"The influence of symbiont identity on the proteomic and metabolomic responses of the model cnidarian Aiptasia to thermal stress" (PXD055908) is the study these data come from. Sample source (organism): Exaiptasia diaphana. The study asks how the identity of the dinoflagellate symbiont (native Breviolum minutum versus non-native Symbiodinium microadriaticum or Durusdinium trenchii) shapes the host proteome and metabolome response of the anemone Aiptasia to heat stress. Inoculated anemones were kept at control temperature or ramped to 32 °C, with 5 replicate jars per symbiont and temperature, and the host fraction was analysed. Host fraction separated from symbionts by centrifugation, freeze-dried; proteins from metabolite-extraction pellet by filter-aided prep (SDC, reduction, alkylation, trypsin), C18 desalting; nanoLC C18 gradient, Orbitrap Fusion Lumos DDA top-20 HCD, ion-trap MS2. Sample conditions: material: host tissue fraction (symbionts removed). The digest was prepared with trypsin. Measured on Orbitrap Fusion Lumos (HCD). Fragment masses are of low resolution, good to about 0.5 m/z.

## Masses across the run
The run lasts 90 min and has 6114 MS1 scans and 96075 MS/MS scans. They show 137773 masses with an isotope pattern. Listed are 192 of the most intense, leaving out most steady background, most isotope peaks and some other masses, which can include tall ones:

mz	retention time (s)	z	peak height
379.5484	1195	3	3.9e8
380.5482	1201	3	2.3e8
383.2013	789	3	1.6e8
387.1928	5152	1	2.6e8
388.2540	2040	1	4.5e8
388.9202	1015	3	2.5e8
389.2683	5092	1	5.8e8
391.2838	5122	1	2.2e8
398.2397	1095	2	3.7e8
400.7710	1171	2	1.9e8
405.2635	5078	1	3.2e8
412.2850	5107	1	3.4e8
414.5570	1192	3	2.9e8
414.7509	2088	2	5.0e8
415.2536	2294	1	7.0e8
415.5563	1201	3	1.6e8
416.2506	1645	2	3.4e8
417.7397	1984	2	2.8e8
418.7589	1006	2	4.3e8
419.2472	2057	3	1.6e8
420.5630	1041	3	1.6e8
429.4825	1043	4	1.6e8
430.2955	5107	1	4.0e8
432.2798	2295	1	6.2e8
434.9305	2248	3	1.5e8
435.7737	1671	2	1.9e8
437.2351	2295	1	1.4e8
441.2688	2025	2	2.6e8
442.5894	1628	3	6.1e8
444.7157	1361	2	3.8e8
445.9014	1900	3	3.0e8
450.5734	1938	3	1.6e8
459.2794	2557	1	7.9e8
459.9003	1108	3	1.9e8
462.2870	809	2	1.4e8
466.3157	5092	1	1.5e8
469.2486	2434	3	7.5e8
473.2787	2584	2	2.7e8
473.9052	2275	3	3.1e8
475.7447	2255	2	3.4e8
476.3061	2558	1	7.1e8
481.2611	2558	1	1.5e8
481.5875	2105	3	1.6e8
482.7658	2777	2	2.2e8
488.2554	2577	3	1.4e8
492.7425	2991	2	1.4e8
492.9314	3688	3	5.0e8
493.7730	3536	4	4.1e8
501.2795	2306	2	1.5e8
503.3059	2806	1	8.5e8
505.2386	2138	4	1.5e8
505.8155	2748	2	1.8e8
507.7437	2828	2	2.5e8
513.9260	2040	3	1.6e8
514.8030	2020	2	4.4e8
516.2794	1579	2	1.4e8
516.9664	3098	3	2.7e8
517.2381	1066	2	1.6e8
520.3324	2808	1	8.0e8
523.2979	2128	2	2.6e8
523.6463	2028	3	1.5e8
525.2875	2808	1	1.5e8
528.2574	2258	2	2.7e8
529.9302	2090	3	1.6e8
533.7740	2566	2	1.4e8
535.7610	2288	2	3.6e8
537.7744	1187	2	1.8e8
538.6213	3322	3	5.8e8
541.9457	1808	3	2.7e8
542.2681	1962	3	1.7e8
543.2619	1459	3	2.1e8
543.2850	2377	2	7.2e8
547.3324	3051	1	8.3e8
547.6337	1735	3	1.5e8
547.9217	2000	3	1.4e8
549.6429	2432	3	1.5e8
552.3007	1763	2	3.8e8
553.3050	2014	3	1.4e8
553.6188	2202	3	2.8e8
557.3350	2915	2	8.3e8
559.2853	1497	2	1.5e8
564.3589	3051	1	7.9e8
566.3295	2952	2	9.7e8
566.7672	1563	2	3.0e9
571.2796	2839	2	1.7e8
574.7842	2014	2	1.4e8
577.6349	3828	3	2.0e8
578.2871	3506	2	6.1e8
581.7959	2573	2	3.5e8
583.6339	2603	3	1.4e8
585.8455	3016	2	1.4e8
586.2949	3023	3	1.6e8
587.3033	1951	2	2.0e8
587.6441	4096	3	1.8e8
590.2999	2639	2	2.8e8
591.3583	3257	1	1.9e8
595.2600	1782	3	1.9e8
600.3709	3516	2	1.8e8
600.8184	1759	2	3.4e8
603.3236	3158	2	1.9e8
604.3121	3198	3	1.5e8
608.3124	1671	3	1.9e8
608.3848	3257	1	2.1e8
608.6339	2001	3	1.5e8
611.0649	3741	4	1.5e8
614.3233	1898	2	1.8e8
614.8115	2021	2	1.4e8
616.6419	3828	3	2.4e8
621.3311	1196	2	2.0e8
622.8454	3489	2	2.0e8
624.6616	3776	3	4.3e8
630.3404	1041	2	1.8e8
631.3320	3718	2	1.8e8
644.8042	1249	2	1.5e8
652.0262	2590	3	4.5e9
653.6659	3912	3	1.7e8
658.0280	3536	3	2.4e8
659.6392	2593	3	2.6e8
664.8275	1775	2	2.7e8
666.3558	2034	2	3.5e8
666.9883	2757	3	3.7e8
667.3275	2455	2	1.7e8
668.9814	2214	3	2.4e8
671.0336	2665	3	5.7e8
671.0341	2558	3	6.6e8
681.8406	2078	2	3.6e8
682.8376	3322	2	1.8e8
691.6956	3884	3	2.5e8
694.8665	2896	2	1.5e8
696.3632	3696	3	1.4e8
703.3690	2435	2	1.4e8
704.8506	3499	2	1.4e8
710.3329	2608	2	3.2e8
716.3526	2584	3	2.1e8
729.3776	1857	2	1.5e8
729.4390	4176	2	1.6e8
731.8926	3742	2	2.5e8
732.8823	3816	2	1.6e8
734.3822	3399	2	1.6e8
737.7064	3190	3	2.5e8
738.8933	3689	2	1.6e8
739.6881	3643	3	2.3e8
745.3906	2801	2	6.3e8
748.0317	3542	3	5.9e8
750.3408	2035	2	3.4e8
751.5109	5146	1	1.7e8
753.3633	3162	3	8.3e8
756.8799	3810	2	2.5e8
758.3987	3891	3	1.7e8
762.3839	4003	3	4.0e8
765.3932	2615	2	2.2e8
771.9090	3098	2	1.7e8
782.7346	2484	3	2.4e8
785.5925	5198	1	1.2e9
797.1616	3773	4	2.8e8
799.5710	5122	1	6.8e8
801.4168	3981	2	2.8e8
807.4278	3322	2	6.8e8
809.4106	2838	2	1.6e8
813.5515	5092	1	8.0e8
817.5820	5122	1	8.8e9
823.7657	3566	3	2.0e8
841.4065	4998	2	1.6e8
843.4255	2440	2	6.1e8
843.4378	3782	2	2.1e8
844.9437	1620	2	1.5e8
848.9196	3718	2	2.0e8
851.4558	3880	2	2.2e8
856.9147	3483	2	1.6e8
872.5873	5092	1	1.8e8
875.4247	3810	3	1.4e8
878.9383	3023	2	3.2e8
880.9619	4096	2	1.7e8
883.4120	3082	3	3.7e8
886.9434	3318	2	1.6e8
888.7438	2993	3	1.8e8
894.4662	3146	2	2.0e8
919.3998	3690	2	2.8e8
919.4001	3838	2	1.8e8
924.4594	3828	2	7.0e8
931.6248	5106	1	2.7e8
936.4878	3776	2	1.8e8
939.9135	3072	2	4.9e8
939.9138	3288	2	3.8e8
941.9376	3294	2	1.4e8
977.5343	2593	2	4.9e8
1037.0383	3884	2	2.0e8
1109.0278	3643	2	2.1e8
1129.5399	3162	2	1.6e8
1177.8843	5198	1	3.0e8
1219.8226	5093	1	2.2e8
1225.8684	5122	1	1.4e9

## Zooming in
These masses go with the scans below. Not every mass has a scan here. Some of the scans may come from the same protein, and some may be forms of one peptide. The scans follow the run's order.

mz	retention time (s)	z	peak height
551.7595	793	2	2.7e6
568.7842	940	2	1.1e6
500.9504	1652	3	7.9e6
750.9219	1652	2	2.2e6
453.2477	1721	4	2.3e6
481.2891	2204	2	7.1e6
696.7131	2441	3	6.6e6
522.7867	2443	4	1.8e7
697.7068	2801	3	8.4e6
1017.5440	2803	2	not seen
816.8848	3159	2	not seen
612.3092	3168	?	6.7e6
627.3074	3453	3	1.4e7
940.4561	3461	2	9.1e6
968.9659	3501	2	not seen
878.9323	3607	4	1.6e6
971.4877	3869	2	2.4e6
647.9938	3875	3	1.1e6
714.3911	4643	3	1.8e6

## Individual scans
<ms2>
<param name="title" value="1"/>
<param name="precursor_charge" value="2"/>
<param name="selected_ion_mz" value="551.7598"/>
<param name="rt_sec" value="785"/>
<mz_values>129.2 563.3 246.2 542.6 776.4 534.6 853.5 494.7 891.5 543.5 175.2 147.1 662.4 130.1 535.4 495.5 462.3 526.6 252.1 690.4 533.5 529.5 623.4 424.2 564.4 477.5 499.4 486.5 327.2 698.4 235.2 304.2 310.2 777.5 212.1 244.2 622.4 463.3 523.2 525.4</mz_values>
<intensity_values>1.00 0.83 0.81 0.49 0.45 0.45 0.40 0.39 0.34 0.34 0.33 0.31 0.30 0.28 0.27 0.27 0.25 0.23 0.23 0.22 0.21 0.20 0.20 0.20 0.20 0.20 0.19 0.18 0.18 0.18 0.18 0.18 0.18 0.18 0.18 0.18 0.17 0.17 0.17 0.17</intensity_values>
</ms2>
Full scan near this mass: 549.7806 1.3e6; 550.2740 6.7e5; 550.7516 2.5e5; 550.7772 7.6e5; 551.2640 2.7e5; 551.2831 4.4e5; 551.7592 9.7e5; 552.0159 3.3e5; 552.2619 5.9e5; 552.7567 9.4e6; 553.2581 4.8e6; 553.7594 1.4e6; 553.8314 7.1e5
First choice: NPDNVTTDAR - very high
Source protein: Ankyrin (A0A913WWW2)
Ions assigned:
563.3 → y5
246.2 → y2
542.6 → parent-H2O^2
776.4 → y7
494.7 → y9^2
891.5 → y8
175.2 → y1
662.4 → y6
462.3 → y4
623.4 → b6-H2O
424.2 → b4-NH3
564.4 → y5 M+1
327.2 → b3
310.2 → b3-NH3
777.5 → y7 M+1
212.1 → b2
523.2 → b5-NH3

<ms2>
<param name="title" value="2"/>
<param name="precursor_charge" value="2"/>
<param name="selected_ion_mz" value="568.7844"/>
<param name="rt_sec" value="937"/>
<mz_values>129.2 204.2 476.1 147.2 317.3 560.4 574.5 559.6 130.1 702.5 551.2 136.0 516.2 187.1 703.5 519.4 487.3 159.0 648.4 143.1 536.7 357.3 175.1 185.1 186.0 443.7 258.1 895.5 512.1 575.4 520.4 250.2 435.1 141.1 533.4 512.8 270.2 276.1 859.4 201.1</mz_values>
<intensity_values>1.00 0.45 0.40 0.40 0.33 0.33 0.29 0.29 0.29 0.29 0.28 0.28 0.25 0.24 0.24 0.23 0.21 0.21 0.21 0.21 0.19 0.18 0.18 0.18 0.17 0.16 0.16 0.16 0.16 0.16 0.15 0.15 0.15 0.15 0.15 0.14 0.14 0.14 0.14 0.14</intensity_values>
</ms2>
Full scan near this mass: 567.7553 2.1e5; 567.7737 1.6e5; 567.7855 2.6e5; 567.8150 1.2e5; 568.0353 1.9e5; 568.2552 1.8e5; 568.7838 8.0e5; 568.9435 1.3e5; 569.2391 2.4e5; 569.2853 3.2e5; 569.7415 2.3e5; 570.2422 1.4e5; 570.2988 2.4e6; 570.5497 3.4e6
First choice: GETM[Oxidation]QSAVLGK - very high
Source protein: Ankyrin (A0A913WWW2)
Ions assigned:
129.2 → y1-H2O
204.2 → y2
476.1 → y9^2
147.2 → y1
317.3 → y3
574.5 → y6
702.5 → y7
187.1 → b2
487.3 → y5
159.0 → a2
435.1 → b4
270.2 → b3-H2O

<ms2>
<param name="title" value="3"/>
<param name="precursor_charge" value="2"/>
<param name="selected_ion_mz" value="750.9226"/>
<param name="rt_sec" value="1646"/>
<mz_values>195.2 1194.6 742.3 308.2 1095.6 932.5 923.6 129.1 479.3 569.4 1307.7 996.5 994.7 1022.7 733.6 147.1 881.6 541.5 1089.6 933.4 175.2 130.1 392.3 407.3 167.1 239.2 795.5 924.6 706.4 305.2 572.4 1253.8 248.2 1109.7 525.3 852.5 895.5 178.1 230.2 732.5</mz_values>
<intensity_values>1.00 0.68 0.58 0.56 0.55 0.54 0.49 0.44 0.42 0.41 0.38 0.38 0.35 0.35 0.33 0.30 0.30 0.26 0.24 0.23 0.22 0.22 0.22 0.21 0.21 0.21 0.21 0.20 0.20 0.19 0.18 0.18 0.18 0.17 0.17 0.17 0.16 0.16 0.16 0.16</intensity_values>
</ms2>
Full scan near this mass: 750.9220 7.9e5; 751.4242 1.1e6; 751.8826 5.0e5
First choice: VRVTIPEGAVSSGTK - very high
Source protein: Ankyrin (A0A913WWW2)
Ions assigned:
742.3 → parent-H2O^2
932.5 → y10
923.6 → b9
129.1 → y1-H2O
479.3 → y5
569.4 → b5
1022.7 → b10
147.1 → y1
541.5 → a5
933.4 → y10 M+1
392.3 → y4
239.2 → b2-NH3
795.5 → b7
924.6 → b9 M+1
706.4 → y8
305.2 → y3
1253.8 → b13
248.2 → y2
1109.7 → b11
852.5 → b8
895.5 → a9
230.2 → y2-H2O

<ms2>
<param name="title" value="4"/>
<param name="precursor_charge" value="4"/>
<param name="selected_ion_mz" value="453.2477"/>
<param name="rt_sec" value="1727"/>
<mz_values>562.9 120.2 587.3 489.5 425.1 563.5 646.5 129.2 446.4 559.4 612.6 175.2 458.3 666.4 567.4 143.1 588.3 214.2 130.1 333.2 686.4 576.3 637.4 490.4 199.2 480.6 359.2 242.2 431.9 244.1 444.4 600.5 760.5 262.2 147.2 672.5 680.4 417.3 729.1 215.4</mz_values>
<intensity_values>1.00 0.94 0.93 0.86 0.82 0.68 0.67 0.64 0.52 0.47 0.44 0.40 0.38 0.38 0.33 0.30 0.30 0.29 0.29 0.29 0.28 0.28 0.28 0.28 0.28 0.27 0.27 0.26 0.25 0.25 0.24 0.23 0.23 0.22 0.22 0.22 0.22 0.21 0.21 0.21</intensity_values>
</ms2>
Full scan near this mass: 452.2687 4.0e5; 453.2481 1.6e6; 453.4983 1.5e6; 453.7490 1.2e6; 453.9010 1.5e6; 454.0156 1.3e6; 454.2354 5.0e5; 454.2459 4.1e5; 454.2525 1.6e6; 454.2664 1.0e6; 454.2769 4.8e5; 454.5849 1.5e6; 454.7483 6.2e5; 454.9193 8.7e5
First choice: SRDVEVFEGRPIHIR - very high
Source protein: Ankyrin (A0A913WWW2)
Ions assigned:
562.9 → y9^2
120.2 → imm F
587.3 → b5
489.5 → y8^2
425.1 → y7^2
612.6 → y10^2
175.2 → y1
458.3 → b4
686.4 → b6
480.6 → y8-H2O^2
359.2 → b3
244.1 → b2
417.3 → b7^2

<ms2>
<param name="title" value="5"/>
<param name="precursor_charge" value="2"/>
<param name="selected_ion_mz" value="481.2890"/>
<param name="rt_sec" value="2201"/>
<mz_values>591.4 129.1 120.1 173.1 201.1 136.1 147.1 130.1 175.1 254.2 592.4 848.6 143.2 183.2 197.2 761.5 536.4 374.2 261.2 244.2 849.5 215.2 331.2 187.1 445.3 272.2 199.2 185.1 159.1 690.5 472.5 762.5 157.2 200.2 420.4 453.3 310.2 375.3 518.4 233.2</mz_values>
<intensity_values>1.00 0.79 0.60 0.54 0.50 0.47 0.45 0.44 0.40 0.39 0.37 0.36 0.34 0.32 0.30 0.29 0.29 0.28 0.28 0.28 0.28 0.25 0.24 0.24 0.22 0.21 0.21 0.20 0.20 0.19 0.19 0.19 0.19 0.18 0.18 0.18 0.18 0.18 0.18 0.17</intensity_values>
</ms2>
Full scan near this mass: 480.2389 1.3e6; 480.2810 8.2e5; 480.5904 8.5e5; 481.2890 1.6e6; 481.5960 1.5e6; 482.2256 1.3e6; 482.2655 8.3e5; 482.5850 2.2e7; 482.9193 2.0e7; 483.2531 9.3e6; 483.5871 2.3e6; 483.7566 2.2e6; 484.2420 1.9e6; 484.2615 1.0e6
First choice: LSAVPYLAK - very high
Source protein: Ankyrin (A0A913WWW2)
Ions assigned:
591.4 → y5
129.1 → y1-H2O
173.1 → a2
201.1 → b2
136.1 → imm Y
147.1 → y1
254.2 → b3-H2O
592.4 → y5 M+1
848.6 → y8
183.2 → b2-H2O
761.5 → y7
244.2 → a3
331.2 → y3
272.2 → b3
690.5 → y6
472.5 → parent-H2O^2

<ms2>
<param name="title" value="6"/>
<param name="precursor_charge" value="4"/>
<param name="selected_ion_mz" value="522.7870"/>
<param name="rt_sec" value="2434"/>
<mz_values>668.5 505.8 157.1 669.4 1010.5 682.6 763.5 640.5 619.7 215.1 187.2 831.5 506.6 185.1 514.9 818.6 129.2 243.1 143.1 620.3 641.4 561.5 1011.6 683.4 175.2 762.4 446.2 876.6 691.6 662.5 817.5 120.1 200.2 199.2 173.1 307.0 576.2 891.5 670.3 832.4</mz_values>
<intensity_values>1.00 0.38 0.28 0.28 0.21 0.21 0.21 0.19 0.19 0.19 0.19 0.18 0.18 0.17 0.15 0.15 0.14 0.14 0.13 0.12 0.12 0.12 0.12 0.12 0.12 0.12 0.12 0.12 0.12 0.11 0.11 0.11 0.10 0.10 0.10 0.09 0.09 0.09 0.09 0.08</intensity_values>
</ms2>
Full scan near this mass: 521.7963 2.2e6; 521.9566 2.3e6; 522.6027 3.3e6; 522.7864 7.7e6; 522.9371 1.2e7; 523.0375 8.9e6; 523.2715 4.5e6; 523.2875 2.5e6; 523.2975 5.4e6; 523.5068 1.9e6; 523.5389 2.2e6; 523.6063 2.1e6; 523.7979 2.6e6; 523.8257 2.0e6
First choice: LSKPTLLPPIHEGEGLAC[Carbamidomethyl]R - very high
Source protein: Ankyrin (A0A913WWW2)
Ions assigned:
668.5 → y12^2
505.8 → y9-H2O^2
157.1 → y1-H2O
640.5 → b6
619.7 → y11^2
514.9 → y9^2
175.2 → y1
762.4 → y7
446.2 → y12^3 or y8^2
173.1 → a2
576.2 → y5
891.5 → y8

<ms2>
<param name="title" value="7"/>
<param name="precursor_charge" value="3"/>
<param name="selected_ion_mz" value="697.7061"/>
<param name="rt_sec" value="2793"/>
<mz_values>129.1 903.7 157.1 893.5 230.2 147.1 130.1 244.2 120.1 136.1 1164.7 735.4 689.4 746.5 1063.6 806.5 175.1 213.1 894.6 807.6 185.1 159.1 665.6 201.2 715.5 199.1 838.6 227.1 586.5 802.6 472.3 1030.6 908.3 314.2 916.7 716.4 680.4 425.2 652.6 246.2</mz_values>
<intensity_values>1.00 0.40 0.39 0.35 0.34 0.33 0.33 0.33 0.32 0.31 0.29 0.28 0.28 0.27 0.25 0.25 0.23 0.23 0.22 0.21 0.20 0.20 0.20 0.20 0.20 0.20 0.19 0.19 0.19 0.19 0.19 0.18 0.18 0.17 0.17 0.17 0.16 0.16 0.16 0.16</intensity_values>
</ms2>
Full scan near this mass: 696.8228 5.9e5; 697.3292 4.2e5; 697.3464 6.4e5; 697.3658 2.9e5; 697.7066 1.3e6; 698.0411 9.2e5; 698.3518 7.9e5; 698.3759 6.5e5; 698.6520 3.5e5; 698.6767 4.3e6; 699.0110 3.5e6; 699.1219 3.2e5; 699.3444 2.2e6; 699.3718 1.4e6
First choice: GVEPDTVTQTGISPLH[Carbamidomethyl]LAAK - very low
Source protein: Ankyrin (A0A913WWW2), if the peptide is right
Ions assigned:
129.1 → a2 or y1-H2O
903.7 → y17^2
157.1 → b2
893.5 → y8
147.1 → y1
1164.7 → y11
1063.6 → y10
806.5 → y7
894.6 → y8 M+1
201.2 → y2-NH3
680.4 → b7-H2O

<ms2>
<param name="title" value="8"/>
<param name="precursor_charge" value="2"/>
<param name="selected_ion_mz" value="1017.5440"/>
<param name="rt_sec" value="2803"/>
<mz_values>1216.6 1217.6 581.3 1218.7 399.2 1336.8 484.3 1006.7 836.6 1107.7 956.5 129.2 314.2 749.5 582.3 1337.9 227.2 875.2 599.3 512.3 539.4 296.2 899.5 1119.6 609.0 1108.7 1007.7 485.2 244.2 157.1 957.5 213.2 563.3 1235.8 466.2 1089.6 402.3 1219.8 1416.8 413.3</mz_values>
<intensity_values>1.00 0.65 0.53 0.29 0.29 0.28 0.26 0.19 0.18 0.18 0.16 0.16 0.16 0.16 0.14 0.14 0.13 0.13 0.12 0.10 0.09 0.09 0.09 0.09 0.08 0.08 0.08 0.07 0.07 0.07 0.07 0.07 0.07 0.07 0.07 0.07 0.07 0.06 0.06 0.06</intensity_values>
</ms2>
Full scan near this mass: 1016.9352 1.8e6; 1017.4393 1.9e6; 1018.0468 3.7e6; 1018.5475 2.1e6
First choice: GVEPDTVTQTGISPLHLAAK - very high
Source protein: Ankyrin (A0A913WWW2)
Ions assigned:
581.3 → b6-H2O
1336.8 → y13
1006.7 → y10
836.6 → y8
1107.7 → y11
129.2 → a2 or y1-H2O
749.5 → y7
582.3 → b6-H2O M+1
1337.9 → y13 M+1
875.2 → y17^2
599.3 → b6
539.4 → y5
899.5 → a9
1108.7 → y11 M+1
1007.7 → y10 M+1
157.1 → b2
1235.8 → y12
1089.6 → y11-H2O
402.3 → y4

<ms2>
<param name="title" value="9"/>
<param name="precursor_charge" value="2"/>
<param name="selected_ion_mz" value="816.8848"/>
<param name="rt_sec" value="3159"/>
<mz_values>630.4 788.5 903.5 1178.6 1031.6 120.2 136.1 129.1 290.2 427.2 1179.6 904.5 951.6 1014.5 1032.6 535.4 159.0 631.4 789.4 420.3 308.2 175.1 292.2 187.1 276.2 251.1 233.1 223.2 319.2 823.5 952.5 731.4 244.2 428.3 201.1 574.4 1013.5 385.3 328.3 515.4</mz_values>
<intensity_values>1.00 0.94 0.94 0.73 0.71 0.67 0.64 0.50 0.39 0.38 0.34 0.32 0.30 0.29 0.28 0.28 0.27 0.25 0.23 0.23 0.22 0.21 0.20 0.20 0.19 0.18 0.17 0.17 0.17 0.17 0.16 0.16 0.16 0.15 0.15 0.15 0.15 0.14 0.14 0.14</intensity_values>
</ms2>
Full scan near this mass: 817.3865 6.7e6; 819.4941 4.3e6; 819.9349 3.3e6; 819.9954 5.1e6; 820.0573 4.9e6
First choice: YSGFFQDGTPLTGSR - very high
Source protein: Ankyrin (A0A913WWW2)
Ions assigned:
630.4 → y6
788.5 → y8
903.5 → y9
1178.6 → y11
1031.6 → y10
120.2 → imm F
290.2 → b3-H2O
427.2 → a4
1179.6 → y11 M+1
904.5 → y9 M+1
1014.5 → y10-NH3
1032.6 → y10 M+1
631.4 → y6 M+1
789.4 → y8 M+1
420.3 → y4
308.2 → b3
175.1 → y1
251.1 → b2
233.1 → b2-H2O
223.2 → a2
319.2 → y3
731.4 → y7
244.2 → y2-H2O
574.4 → a5
1013.5 → y10-H2O
515.4 → y5-H2O

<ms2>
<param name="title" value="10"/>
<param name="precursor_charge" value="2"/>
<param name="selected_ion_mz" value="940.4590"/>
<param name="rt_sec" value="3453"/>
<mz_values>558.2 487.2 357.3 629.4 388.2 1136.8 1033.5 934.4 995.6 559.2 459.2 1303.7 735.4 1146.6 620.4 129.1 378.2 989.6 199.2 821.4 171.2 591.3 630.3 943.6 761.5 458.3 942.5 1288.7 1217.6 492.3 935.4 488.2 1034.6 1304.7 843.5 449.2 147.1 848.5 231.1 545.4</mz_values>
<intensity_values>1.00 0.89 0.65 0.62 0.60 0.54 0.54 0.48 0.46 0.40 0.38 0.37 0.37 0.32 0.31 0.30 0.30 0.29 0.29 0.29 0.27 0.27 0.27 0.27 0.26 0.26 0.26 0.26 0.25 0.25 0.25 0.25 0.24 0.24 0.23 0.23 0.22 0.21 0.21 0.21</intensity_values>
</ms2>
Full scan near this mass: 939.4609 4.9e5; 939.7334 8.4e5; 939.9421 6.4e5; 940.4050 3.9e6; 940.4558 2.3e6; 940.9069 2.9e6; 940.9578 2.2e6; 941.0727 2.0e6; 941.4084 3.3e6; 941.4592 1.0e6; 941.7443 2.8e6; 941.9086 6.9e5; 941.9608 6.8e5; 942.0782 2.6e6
First choice: TPSYQWQDITDSTPLK - very high
Source protein: Ankyrin (A0A913WWW2)
Ions assigned:
357.3 → y3
1303.7 → y11
735.4 → a6
129.1 → y1-H2O
989.6 → y9
199.2 → b2
171.2 → a2
761.5 → y7
458.3 → y4
1304.7 → y11 M+1
449.2 → b4
147.1 → y1
545.4 → y5

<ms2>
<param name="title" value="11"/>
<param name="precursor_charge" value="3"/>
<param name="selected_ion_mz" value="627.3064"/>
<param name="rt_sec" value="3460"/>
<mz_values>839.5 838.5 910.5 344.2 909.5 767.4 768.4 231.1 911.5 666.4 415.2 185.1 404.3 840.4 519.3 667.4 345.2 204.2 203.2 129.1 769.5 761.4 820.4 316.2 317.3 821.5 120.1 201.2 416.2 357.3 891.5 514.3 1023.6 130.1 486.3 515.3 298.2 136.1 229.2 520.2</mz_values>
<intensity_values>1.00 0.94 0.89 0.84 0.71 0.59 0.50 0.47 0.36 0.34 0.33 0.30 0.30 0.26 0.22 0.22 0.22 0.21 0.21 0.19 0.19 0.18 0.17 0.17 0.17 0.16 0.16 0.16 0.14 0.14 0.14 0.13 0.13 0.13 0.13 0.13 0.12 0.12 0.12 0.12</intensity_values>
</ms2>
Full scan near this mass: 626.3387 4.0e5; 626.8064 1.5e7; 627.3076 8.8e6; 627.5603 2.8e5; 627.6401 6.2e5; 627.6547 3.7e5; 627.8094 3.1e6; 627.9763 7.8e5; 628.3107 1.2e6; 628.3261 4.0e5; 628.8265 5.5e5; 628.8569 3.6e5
First choice: TPSYQWQDITDSTPLK - high
Source protein: Ankyrin (A0A913WWW2)
Ions assigned:
129.1 → y1-H2O
761.4 → y7
357.3 → y3
891.5 → b7
486.3 → y9-H2O^2
136.1 → imm Y

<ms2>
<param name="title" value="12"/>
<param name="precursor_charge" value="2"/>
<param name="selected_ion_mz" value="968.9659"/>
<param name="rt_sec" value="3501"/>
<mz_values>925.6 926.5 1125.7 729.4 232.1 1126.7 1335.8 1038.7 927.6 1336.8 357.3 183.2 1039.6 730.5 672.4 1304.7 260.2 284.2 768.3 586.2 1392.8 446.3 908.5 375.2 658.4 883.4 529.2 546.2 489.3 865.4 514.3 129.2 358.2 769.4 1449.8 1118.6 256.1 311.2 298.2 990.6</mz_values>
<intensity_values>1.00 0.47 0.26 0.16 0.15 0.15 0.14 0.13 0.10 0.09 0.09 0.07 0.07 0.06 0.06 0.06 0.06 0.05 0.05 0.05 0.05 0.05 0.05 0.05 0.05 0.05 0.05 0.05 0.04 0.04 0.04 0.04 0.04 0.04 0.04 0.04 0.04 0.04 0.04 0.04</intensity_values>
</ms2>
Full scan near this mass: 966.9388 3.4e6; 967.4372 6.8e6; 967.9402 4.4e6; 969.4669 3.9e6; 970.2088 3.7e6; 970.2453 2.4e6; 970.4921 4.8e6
First choice: [Carbamidomethyl]-TPSYQWQDITDSTPLK - low
Source protein: Ankyrin (A0A913WWW2), if the peptide is right
Ions assigned:
357.3 → y3
260.2 → y2
1392.8 → b11
129.2 → y1-H2O
256.1 → b2

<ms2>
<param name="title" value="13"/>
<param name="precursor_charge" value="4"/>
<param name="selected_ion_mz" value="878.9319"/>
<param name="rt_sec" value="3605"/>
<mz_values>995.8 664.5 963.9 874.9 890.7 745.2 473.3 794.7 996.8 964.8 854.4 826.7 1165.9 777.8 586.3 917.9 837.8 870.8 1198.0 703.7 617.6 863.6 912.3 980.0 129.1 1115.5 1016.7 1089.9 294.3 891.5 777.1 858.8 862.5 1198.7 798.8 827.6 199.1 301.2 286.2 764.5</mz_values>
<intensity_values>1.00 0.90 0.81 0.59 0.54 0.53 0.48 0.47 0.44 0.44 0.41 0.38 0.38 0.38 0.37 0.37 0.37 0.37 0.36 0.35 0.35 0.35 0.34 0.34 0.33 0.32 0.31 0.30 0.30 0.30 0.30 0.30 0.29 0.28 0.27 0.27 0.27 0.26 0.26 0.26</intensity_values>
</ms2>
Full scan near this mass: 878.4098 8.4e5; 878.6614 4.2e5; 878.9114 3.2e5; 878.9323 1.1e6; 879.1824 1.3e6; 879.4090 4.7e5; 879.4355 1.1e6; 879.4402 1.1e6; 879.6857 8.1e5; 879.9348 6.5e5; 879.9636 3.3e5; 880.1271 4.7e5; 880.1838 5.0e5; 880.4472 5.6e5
First choice: TPSYQWQDITDSTPLKVM[Oxidation]GDSATFTINRPAR - high
Source protein: Ankyrin (A0A913WWW2)
Ions assigned:
995.8 → y18^2
890.7 → y16^2
826.7 → y15^2
917.9 → y25^3
1198.0 → y22^2
617.6 → y11^2
1089.9 → y20^2
777.1 → y14^2
798.8 → y22^3
199.1 → b2
286.2 → b3

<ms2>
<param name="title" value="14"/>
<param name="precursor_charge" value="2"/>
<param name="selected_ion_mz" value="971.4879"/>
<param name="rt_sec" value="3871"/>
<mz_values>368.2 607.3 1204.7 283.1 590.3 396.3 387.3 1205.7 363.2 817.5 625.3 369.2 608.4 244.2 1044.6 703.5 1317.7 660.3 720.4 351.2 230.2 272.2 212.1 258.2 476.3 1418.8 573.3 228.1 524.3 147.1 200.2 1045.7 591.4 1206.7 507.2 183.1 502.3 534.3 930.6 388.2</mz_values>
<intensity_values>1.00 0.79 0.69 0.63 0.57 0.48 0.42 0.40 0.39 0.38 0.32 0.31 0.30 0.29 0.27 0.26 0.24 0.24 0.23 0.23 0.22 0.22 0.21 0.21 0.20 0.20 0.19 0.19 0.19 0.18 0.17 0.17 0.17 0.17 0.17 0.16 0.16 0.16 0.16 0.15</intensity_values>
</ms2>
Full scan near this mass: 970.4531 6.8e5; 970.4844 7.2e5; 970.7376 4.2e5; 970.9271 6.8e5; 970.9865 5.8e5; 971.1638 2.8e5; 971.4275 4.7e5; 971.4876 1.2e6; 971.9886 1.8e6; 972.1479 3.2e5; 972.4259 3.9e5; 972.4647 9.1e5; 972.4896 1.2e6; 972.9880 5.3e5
First choice: [Gln->pyro-Glu]-QGNIQTIC[Carbamidomethyl]NLNINLSEK - very high
Source protein: Ankyrin (A0A913WWW2)
Ions assigned:
368.2 → a4
607.3 → b6-H2O
1204.7 → y10
283.1 → b3
590.3 → y5
396.3 → b4
1205.7 → y10 M+1
363.2 → y3
817.5 → y7
625.3 → b6
608.4 → b6-H2O M+1
1044.6 → y9
703.5 → y6
1317.7 → y11
720.4 → b7-H2O
258.2 → y2-H2O
476.3 → y4
1418.8 → y12
573.3 → y5-NH3
524.3 → b5
147.1 → y1
1045.7 → y9 M+1
591.4 → y5 M+1
507.2 → b5-NH3
930.6 → y8

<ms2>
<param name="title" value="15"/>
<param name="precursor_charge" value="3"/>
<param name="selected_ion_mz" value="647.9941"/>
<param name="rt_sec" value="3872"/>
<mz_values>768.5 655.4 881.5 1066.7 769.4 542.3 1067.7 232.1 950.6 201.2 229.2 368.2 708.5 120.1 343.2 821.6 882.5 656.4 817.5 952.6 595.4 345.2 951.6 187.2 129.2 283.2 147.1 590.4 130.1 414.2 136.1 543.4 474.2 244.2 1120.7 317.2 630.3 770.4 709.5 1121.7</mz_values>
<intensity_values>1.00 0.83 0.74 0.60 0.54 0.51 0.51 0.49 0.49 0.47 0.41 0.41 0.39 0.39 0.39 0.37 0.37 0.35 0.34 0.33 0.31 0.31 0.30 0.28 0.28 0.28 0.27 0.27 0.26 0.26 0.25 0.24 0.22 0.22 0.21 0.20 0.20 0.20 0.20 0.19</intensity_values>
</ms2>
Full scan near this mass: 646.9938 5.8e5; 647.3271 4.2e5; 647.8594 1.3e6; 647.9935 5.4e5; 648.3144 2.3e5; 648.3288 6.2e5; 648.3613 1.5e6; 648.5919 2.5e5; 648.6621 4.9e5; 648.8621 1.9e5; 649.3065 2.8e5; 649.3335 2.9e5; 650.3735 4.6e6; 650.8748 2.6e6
Same neutral mass as scan 14, in a different charge state and at about the same time. Recurring here: scan 14's b3, y1, y5 and y7.
First choice: [Gln->pyro-Glu]-QGNIQTIC[Carbamidomethyl]NLNINLSEK - high
Source protein: Ankyrin (A0A913WWW2)
Ions assigned:
817.5 → y7
129.2 → y1-H2O
283.2 → b3
147.1 → y1
590.4 → y5

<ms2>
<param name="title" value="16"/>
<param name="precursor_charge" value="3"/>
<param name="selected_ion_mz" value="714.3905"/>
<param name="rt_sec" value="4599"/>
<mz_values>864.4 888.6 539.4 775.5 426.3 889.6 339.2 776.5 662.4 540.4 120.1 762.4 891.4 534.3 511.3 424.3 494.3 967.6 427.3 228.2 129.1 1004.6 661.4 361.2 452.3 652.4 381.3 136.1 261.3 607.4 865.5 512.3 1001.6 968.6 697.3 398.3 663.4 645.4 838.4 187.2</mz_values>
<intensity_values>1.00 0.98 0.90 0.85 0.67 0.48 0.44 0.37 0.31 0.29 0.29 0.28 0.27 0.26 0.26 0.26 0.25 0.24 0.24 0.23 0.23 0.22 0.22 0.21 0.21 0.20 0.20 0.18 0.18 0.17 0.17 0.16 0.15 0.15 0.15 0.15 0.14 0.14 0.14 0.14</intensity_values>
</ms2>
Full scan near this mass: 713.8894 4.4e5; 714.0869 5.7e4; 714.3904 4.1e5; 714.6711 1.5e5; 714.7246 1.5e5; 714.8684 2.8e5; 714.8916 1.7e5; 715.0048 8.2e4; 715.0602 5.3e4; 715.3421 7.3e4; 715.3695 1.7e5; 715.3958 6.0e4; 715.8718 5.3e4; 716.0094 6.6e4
First choice: KLPDSLLSLVALETANDWR - very high
Source protein: Ankyrin (A0A913WWW2)
Ions assigned:
426.3 → a4
339.2 → b3
762.4 → y6
891.4 → y7
534.3 → b10^2
967.6 → b9
1004.6 → y8
661.4 → y5
361.2 → y2
968.6 → b9 M+1

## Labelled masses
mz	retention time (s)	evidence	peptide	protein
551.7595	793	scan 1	NPDNVTTDAR	Ankyrin (A0A913WWW2)
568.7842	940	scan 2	GETM[Oxidation]QSAVLGK	Ankyrin (A0A913WWW2)
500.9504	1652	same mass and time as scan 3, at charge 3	VRVTIPEGAVSSGTK	Ankyrin (A0A913WWW2)
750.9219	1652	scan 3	VRVTIPEGAVSSGTK	Ankyrin (A0A913WWW2)
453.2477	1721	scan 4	SRDVEVFEGRPIHIR	Ankyrin (A0A913WWW2)
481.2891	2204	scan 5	LSAVPYLAK	Ankyrin (A0A913WWW2)
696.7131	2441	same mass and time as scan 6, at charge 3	LSKPTLLPPIHEGEGLAC[Carbamidomethyl]R	Ankyrin (A0A913WWW2)
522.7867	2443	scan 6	LSKPTLLPPIHEGEGLAC[Carbamidomethyl]R	Ankyrin (A0A913WWW2)
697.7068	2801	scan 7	GVEPDTVTQTGISPLH[Carbamidomethyl]LAAK (only a guess)	Ankyrin (A0A913WWW2), if the peptide is right
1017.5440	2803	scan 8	GVEPDTVTQTGISPLHLAAK	Ankyrin (A0A913WWW2)
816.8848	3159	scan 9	YSGFFQDGTPLTGSR	Ankyrin (A0A913WWW2)
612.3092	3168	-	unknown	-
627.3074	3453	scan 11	TPSYQWQDITDSTPLK	Ankyrin (A0A913WWW2)
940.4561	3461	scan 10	TPSYQWQDITDSTPLK	Ankyrin (A0A913WWW2)
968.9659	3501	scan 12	[Carbamidomethyl]-TPSYQWQDITDSTPLK (only a guess)	Ankyrin (A0A913WWW2), if the peptide is right
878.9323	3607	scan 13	TPSYQWQDITDSTPLKVM[Oxidation]GDSATFTINRPAR	Ankyrin (A0A913WWW2)
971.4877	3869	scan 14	[Gln->pyro-Glu]-QGNIQTIC[Carbamidomethyl]NLNINLSEK	Ankyrin (A0A913WWW2)
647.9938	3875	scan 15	[Gln->pyro-Glu]-QGNIQTIC[Carbamidomethyl]NLNINLSEK	Ankyrin (A0A913WWW2)
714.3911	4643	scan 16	KLPDSLLSLVALETANDWR	Ankyrin (A0A913WWW2)

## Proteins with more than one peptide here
- Scans 1, 2, 3, 4, 5, 6, 8, 9, 10, 11, 13, 14, 15 and 16: 12 peptides of Ankyrin (A0A913WWW2). These scans cover residues 622-641, 878-892, 994-1012, 1113-1138, 1213-1243, 1251-1260, 1266-1274, 1316-1330, 1383-1399 and 1409-1427 of its 1657 residues. Scans 7 and 12 may belong here too.